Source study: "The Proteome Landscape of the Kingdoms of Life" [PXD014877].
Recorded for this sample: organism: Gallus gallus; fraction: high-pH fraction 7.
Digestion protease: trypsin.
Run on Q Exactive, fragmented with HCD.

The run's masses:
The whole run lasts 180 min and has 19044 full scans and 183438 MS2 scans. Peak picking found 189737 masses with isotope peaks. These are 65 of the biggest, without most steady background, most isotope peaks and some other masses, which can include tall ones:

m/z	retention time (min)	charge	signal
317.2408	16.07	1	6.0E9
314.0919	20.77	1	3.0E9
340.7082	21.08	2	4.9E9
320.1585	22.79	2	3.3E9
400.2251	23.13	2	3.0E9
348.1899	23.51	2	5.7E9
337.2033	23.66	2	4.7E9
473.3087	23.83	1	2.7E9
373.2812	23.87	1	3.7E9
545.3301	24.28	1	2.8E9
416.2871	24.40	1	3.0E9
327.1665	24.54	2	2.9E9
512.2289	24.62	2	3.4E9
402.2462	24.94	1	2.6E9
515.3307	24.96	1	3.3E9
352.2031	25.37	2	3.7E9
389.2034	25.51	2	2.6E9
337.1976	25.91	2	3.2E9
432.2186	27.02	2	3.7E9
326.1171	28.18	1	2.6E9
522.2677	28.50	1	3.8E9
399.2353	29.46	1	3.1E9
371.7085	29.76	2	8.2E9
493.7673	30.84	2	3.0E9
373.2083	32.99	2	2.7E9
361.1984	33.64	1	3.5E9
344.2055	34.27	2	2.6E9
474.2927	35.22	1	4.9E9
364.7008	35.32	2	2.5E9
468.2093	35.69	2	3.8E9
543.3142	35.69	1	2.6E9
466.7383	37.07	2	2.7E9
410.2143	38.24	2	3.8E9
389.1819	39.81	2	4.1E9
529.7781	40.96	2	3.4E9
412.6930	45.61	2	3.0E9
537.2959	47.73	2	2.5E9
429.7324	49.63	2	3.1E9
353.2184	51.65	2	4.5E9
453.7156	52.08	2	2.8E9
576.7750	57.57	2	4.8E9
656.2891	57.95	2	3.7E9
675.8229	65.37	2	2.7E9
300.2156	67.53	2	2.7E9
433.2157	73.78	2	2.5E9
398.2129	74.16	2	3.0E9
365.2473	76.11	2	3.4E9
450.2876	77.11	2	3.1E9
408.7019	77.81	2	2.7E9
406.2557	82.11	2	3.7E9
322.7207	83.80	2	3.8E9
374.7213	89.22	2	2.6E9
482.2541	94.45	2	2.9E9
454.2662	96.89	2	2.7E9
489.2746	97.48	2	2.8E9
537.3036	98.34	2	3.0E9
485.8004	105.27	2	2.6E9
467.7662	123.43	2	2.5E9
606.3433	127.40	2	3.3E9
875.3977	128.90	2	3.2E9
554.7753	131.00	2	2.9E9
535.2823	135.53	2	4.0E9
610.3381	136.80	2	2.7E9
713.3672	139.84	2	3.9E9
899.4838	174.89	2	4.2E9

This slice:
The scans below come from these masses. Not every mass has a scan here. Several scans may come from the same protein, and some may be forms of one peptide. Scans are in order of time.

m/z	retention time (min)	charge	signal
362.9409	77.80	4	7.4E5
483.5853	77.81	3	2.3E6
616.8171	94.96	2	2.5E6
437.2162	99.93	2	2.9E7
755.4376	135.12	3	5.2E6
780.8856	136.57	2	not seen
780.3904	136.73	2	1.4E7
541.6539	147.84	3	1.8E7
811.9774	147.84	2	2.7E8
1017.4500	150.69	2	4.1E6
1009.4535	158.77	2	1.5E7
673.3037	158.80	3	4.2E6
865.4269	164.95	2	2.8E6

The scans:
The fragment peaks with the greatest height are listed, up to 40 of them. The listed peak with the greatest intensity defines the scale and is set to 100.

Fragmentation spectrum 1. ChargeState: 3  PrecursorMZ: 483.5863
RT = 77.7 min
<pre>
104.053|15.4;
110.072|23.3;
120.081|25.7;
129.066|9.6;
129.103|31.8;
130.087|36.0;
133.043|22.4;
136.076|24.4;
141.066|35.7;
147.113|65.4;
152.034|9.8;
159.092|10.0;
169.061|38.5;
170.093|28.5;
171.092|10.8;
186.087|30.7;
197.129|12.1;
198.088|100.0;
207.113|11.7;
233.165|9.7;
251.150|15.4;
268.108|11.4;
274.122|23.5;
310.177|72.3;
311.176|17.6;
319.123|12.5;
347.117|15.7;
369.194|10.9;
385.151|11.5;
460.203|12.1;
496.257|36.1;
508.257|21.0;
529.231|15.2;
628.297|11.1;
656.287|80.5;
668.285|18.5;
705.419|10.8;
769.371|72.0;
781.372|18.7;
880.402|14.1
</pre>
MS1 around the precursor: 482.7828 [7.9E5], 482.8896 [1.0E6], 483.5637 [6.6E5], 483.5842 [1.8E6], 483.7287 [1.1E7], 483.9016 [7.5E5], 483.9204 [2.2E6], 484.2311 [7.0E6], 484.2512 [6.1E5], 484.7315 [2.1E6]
Matched peaks:
369.194 y2 +H[Carbamidomethyl]R
529.231 y3 +C[Carbamidomethyl]
628.297 y4 +V
251.150 b2 +LH
110.072 imm. H
133.043 imm. C(cam)
Putative IDs:
#1 LHASVEALVC[Carbamidomethyl]H[Carbamidomethyl]R 40%
Protein: Sorting nexin-2 (SNX2, A0A8V0X9Z2), if the peptide is right

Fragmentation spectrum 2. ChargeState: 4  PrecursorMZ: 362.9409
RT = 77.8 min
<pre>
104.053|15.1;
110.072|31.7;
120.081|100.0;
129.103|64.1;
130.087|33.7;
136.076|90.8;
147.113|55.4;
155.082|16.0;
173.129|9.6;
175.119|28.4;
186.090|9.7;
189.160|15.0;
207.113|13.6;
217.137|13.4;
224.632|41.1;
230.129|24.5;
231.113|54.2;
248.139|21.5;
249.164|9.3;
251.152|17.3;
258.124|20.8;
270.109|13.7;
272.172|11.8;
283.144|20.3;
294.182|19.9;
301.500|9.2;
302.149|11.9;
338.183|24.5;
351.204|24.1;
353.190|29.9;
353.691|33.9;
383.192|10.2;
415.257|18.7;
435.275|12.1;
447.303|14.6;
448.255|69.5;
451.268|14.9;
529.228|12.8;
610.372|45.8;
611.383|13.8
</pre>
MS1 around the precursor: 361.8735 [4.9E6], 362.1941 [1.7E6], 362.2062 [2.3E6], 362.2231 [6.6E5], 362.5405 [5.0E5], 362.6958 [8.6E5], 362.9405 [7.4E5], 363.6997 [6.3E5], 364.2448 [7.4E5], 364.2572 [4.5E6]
Matched peaks: no ion series assigned
Putative IDs: no peptide assigned

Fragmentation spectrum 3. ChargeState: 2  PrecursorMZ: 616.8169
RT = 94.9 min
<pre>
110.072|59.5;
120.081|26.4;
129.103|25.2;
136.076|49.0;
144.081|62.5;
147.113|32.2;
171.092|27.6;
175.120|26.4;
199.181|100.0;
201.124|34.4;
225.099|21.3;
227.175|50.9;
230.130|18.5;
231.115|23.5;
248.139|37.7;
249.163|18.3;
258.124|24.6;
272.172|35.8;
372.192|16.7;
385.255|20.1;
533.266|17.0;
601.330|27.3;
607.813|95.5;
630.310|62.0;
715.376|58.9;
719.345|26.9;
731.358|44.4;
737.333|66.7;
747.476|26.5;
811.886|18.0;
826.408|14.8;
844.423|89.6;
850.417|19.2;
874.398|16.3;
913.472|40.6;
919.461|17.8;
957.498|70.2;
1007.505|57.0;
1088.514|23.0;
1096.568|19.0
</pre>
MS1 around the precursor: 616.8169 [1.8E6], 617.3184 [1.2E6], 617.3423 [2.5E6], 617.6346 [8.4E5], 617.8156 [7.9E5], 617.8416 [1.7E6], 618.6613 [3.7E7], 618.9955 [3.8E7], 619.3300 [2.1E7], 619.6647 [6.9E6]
Matched peaks:
175.120 y1 +R
272.172 y2 +P
385.255 y3 +L
601.330 y5 +SE
715.376 y6 +N
844.423 y7 +E
957.498 y8 +L
719.345 b6
826.408 y7-H2O
258.124 b2-H2O
372.192 b3-NH3
248.139 a2
607.813 prec-H2O++
120.081 imm. F
Putative IDs:
#1 QFLENSELPR 99%
Protein: Sorting nexin-2 (SNX2, A0A8V0X9Z2)

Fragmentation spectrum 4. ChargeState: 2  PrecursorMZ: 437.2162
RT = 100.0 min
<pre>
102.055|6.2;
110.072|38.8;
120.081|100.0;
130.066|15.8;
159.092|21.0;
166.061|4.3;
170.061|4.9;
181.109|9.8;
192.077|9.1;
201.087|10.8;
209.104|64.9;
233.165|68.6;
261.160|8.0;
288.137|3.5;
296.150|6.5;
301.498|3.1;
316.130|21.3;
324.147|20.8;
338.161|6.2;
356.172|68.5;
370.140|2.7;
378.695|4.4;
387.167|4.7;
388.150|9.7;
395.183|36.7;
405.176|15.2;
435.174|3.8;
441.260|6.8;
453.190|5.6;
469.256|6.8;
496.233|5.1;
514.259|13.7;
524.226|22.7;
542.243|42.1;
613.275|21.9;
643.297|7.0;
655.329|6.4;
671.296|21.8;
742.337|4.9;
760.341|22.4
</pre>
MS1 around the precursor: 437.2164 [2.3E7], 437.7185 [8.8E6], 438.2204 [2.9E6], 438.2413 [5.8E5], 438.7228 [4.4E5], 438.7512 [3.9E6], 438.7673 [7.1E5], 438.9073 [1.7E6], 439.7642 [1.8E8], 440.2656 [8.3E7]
Matched peaks:
405.176 y3 +WEA
542.243 y4 +H
613.275 y5 +A
760.341 y6 +F
261.160 b2 +LF
469.256 b4 +AH
655.329 b5 +W
201.087 y2-H2O
387.167 y3-H2O
524.226 y4-H2O
742.337 y6-H2O
233.165 a2
441.260 a4
181.109 int(AH-CO)
209.104 int(AH)
296.150 int(HW-CO)
316.130 int(WE)
324.147 int(HW)
356.172 int(FAH)
395.183 int(AHW)
453.190 int(HWE)
102.055 imm. E
110.072 imm. H
120.081 imm. F
159.092 imm. W
Putative IDs:
#1 LFAHWEA 99%
Protein: Heme-binding protein 1 (LOC107052850, A0A8V0ZE39)

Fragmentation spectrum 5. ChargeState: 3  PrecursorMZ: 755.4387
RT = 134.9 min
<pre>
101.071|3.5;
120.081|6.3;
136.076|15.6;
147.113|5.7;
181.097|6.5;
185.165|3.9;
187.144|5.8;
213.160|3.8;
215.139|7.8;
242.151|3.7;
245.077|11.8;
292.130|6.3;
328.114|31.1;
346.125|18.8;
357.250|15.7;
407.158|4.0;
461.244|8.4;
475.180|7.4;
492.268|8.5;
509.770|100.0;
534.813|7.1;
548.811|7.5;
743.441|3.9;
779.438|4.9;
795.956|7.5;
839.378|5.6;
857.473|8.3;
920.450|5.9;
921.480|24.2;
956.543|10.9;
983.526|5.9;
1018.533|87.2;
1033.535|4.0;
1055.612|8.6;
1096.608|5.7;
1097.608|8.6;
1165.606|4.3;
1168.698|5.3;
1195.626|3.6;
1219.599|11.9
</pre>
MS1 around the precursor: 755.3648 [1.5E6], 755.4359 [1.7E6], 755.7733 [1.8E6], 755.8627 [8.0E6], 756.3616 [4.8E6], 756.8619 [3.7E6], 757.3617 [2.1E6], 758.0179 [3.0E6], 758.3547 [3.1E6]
Matched peaks:
147.113 y1 +K
357.250 y3 +PI
857.473 y8
956.543 y9 +V
1055.612 y10 +V
1168.698 y11 +I
242.151 b2 +IQ
983.526 b9
492.268 b9++
1096.608 b10 +I
548.811 b10++
795.956 b15-H2O++
101.071 imm. Q
Putative IDs:
#1 IQSQK[Carbamidomethyl]GVQGIIVVNSEGIPIK 30%
#2 [Carbamidomethyl]-IQSQKGVQGIIVVNSEGIPIK 5%
The fragments leave the site open.
Protein: Dynein light chain roadblock (DYNLRB1, A0A8V0ZTZ2), if the peptide is right

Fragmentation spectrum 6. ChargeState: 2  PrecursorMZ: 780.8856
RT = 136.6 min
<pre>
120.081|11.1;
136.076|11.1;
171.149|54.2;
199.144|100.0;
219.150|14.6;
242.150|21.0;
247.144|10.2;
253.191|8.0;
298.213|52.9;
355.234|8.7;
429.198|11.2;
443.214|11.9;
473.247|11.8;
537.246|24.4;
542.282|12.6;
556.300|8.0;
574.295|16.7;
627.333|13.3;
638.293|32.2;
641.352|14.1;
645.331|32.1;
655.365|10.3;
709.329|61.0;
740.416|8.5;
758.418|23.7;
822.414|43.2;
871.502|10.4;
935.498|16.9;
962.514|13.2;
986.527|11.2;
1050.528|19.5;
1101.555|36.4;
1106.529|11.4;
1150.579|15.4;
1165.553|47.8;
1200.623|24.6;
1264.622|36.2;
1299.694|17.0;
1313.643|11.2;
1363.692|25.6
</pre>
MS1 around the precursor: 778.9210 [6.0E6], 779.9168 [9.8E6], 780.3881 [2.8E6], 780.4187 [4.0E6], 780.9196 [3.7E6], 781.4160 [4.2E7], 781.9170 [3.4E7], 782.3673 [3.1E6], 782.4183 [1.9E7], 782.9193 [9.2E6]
Matched peaks:
962.514 y8
1150.579 y10 +GM
1313.643 y11 +Y
247.144 b2 +VF
473.247 y8-NH3++
219.150 a2
120.081 imm. F
136.076 imm. Y
Putative IDs:
#1 VFYGMTTEETILR as its M+1 isotope 45%
Protein: Heme-binding protein 1 (LOC107052850, A0A8V0ZE39), if the peptide is right

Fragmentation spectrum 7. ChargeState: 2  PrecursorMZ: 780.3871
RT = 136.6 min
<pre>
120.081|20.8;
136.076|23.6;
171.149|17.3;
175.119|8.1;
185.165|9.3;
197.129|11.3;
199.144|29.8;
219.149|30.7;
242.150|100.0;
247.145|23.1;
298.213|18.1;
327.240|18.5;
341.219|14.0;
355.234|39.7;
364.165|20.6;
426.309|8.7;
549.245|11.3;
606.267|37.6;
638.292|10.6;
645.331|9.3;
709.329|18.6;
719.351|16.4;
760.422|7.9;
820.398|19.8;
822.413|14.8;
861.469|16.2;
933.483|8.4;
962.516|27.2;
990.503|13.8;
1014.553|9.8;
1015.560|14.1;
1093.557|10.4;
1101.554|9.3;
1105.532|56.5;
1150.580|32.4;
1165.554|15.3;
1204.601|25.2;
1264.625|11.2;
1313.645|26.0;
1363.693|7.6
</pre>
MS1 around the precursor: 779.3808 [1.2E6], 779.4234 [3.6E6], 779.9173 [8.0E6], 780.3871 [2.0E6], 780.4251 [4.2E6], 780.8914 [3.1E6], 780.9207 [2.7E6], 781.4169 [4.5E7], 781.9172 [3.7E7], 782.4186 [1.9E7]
Matched peaks:
175.119 y1 +R
760.422 y6
861.469 y7 +T
962.516 y8 +T
1093.557 y9 +M
1150.580 y10 +G
1313.645 y11 +Y
247.145 b2 +VF
219.149 a2
120.081 imm. F
136.076 imm. Y
Putative IDs:
#1 VFYGMTTEETILR 90%
Protein: Heme-binding protein 1 (LOC107052850, A0A8V0ZE39)

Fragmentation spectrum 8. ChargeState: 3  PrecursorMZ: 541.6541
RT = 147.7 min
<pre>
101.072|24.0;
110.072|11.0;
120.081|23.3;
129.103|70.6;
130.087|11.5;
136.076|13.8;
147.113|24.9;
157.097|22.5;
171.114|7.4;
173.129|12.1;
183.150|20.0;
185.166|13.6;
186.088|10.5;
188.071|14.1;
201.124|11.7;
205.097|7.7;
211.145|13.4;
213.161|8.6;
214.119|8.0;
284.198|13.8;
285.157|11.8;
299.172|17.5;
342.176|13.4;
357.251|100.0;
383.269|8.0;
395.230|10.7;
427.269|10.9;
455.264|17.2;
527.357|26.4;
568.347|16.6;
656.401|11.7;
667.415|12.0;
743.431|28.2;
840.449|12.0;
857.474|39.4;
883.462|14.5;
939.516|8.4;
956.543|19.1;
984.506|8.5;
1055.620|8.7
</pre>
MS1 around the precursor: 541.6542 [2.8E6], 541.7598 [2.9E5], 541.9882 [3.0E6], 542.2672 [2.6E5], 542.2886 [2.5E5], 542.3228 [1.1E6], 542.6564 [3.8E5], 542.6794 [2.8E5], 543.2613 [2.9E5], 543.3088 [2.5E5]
Matched peaks:
147.113 y1 +K
357.251 y3 +PI
527.357 y5 +GI
656.401 y6 +E
743.431 y7 +S
857.474 y8 +N
956.543 y9 +V
1055.620 y10 +V
157.097 b2 +GV
285.157 b3 +Q
342.176 b4 +G
455.264 b5 +I
568.347 b6 +I
667.415 b7 +V
130.087 y1-NH3
840.449 y8-NH3
939.516 y9-NH3
129.103 a2
427.269 a5
171.114 int(GI)
183.150 int(IP-CO)
185.166 int(IV-CO)
186.088 int(QG)
211.145 int(IP)
213.161 int(IV)
214.119 int(VN)
284.198 int(GII)
299.172 int(QGI)
383.269 int(GIIV)
101.072 imm. Q
Putative IDs:
#1 GVQGIIVVNSEGIPIK 99%
Protein: Dynein light chain roadblock (DYNLRB1, A0A8V0ZTZ2)

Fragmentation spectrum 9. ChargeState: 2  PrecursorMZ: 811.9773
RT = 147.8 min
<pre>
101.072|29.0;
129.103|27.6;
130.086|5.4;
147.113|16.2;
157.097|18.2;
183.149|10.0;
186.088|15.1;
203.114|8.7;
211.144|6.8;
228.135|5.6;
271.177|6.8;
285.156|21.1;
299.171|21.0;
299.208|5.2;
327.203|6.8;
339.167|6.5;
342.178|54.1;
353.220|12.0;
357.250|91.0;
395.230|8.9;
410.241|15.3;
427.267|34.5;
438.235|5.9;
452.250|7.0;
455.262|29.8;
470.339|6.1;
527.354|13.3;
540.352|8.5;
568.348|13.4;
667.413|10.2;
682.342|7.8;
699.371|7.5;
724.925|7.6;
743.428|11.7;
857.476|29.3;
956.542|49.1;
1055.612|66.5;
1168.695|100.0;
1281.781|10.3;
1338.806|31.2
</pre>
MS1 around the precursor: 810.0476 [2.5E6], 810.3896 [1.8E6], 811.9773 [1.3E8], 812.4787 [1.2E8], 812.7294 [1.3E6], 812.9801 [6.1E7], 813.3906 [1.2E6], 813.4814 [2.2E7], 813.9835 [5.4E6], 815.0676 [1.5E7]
Same neutral mass as scan 8, at another charge and at about the same time. The peaks in common include that scan's b7, y1, y3, y5, y7, y8, y9 and y10.
Matched peaks:
147.113 y1 +K
357.250 y3 +PI
470.339 y4 +I
527.354 y5 +G
743.428 y7 +SE
857.476 y8 +N
956.542 y9 +V
1055.612 y10 +V
1168.695 y11 +I
1281.781 y12 +I
1338.806 y13 +G
157.097 b2 +GV
285.156 b3 +Q
342.178 b4 +G
455.262 b5 +I
568.348 b6 +I
667.413 b7 +V
130.086 y1-NH3
724.925 y14-H2O++
438.235 b5-NH3
129.103 a2
427.267 a5
540.352 a6
183.149 int(IP-CO)
186.088 int(QG)
211.144 int(IP)
228.135 int(VQ)
299.171 int(QGI)
101.072 imm. Q
Putative IDs:
#1 GVQGIIVVNSEGIPIK 99%
Protein: Dynein light chain roadblock (DYNLRB1, A0A8V0ZTZ2)

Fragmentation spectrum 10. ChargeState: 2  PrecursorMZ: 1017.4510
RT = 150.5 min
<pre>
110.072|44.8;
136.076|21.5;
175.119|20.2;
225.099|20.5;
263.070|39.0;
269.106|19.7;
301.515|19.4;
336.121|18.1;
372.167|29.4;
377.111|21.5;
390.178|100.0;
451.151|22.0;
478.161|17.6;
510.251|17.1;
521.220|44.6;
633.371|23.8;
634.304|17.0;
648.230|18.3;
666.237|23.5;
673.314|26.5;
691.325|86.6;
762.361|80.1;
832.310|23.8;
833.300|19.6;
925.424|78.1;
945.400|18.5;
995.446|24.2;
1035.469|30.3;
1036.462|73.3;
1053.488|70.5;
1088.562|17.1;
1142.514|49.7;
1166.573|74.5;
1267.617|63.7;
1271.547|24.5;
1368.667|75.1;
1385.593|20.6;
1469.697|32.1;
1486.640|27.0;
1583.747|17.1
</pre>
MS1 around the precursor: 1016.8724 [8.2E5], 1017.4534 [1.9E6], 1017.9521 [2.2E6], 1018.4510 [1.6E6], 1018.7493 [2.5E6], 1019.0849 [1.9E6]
Matched peaks:
390.178 y3 +HSF
521.220 y4 +M
634.304 y5 +L
691.325 y6 +G
762.361 y7 +A
925.424 y8 +Y
1053.488 y9 +Q
1166.573 y10 +I
1267.617 y11 +T
1368.667 y12 +T
1469.697 y13 +T
1583.747 y14 +N
336.121 b3 +STM[Oxidation]
451.151 b4 +D
666.237 b6 +NT
372.167 y3-H2O
673.314 y6-H2O
1035.469 y9-H2O
1036.462 y9-NH3
648.230 b6-H2O
225.099 int(HS)
263.070 int(M[Oxidation]D)
269.106 int(MH)
377.111 int(M[Oxidation]DN)
478.161 int(TM[Oxidation]DN)
110.072 imm. H
136.076 imm. Y
Putative IDs:
#1 STM[Oxidation]DNTTTIQYAGLMHSF 99%
Protein: Dynein light chain roadblock (DYNLRB1, A0A8V0ZTZ2)

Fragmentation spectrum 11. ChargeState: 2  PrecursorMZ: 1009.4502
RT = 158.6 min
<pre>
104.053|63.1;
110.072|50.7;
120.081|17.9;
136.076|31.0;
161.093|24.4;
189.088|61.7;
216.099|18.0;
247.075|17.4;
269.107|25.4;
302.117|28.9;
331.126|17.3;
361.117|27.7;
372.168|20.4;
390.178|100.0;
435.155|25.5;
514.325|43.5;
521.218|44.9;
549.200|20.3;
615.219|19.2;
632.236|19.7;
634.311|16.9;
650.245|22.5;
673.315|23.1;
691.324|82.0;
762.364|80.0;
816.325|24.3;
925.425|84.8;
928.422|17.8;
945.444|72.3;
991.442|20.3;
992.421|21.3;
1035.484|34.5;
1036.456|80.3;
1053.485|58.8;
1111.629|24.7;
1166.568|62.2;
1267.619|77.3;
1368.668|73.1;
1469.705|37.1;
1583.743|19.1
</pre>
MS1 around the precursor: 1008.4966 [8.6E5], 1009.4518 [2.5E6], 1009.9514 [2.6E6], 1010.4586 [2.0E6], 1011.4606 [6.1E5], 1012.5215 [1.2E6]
Compared with scan 10, this peptide measures about 16.00 Da lighter. Recurring here: scan 10's y7, y8, y9, y10, y11, y12, y13 and y14. Moved by the same mass: scan 10's b4 to 435.155, b6 to 650.245.
Matched peaks:
390.178 y3 +HSF
521.218 y4 +M
634.311 y5 +L
691.324 y6 +G
762.364 y7 +A
925.425 y8 +Y
1053.485 y9 +Q
1166.568 y10 +I
1267.619 y11 +T
1368.668 y12 +T
1469.705 y13 +T
1583.743 y14 +N
189.088 b2 +ST
435.155 b4 +MD
549.200 b5 +N
650.245 b6 +T
372.168 y3-H2O
673.315 y6-H2O
1035.484 y9-H2O
1036.456 y9-NH3
302.117 b3-H2O
632.236 b6-H2O
161.093 a2
216.099 int(NT)
247.075 int(MD)
269.107 int(MH)
331.126 int(DNT)
361.117 int(MDN)
104.053 imm. M
110.072 imm. H
120.081 imm. F
136.076 imm. Y
Putative IDs:
#1 STMDNTTTIQYAGLMHSF 99%
Protein: Dynein light chain roadblock (DYNLRB1, A0A8V0ZTZ2)

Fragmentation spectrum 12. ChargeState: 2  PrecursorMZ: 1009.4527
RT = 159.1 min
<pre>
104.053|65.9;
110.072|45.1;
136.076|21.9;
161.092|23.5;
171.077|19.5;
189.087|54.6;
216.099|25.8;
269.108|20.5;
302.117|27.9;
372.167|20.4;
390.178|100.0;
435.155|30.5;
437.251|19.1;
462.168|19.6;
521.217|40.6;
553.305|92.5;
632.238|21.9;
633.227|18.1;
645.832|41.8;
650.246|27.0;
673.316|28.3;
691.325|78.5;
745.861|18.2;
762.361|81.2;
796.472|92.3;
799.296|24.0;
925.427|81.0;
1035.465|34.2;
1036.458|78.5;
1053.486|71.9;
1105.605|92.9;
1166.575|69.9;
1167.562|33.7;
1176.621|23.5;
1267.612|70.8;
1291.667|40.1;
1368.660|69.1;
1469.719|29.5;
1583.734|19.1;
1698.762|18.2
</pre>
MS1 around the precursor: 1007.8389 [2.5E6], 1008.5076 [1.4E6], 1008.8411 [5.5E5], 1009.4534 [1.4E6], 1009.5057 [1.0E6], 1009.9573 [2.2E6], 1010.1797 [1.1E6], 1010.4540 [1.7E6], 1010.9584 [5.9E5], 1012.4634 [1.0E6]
The same precursor as scan 11. The peaks in common include that scan's y7, y8, y9, y10, y11, y12, y13 and y14.
Matched peaks:
390.178 y3 +HSF
521.217 y4 +M
691.325 y6 +GL
762.361 y7 +A
925.427 y8 +Y
1053.486 y9 +Q
1166.575 y10 +I
1267.612 y11 +T
1368.660 y12 +T
1469.719 y13 +T
1583.734 y14 +N
1698.762 y15 +D
189.087 b2 +ST
435.155 b4 +MD
650.246 b6 +NT
372.167 y3-H2O
673.316 y6-H2O
1035.465 y9-H2O
1036.458 y9-NH3
171.077 b2-H2O
302.117 b3-H2O
632.238 b6-H2O
633.227 b6-NH3
161.092 a2
216.099 int(NT)
269.108 int(MH)
462.168 int(TMDN)
104.053 imm. M
110.072 imm. H
136.076 imm. Y
Putative IDs:
#1 STMDNTTTIQYAGLMHSF 99%
Protein: Dynein light chain roadblock (DYNLRB1, A0A8V0ZTZ2)

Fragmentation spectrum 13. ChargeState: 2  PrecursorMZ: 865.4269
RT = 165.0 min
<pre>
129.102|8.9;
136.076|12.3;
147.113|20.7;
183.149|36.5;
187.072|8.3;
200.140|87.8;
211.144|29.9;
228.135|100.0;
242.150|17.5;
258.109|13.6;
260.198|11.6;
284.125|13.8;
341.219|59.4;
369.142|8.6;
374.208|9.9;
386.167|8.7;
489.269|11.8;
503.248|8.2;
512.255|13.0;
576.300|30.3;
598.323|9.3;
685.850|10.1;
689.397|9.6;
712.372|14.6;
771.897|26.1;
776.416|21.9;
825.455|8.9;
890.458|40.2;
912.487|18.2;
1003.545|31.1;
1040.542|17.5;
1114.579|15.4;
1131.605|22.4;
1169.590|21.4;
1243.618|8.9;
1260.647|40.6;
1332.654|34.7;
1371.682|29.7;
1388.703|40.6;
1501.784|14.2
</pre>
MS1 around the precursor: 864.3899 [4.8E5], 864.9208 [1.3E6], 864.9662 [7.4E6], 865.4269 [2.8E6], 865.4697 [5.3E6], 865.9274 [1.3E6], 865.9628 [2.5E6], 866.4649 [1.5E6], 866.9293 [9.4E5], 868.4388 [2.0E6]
Matched peaks:
147.113 y1 +K
512.255 y4 +SFM
712.372 y6 +SL
825.455 y7 +I
912.487 y8 +S
1040.542 y9 +Q
1169.590 y10 +E
1332.654 y11 +Y
771.897 y13++ +PL
187.072 b2 +GE
284.125 b3 +P
129.102 y1-H2O
374.208 int(PLY)
503.248 int(EPLY)
136.076 imm. Y
Putative IDs:
#1 GEPLYEQSISLSFMK as its M+1 isotope 99%
Protein: Heme-binding protein 1 (LOC107052850, A0A8V0ZE39)

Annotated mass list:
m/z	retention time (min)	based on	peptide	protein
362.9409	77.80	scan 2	unknown	-
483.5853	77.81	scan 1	LHASVEALVC[Carbamidomethyl]H[Carbamidomethyl]R (only a guess)	SNX2, if the peptide is right
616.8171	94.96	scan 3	QFLENSELPR	SNX2
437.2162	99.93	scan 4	LFAHWEA	Heme-binding protein 1 (A0A8V0ZE39)
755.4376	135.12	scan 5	IQSQK[Carbamidomethyl]GVQGIIVVNSEGIPIK (only a guess)	DYNLRB1, if the peptide is right
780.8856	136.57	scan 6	VFYGMTTEETILR as its M+1 isotope (only a guess)	Heme-binding protein 1 (A0A8V0ZE39), if the peptide is right
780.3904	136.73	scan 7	VFYGMTTEETILR	Heme-binding protein 1 (A0A8V0ZE39)
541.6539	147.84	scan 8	GVQGIIVVNSEGIPIK	DYNLRB1
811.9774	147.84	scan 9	GVQGIIVVNSEGIPIK	DYNLRB1
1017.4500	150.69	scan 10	STM[Oxidation]DNTTTIQYAGLMHSF	DYNLRB1
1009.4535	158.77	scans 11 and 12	STMDNTTTIQYAGLMHSF	DYNLRB1
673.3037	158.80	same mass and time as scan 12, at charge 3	STMDNTTTIQYAGLMHSF	DYNLRB1
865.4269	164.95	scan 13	GEPLYEQSISLSFMK as its M+1 isotope	Heme-binding protein 1 (A0A8V0ZE39)

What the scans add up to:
- Scans 4, 7 and 13: 3 peptides of Heme-binding protein 1 (LOC107052850, A0A8V0ZE39). These scans cover residues 30-36, 98-112 and 186-198 of its 242 residues. Scan 6 may belong here too.
- Scans 8, 9, 10, 11 and 12: 2 peptides of Dynein light chain roadblock (DYNLRB1, A0A8V0ZTZ2). These scans cover residues 16-49 of its 96 residues. Scan 5 may belong here too.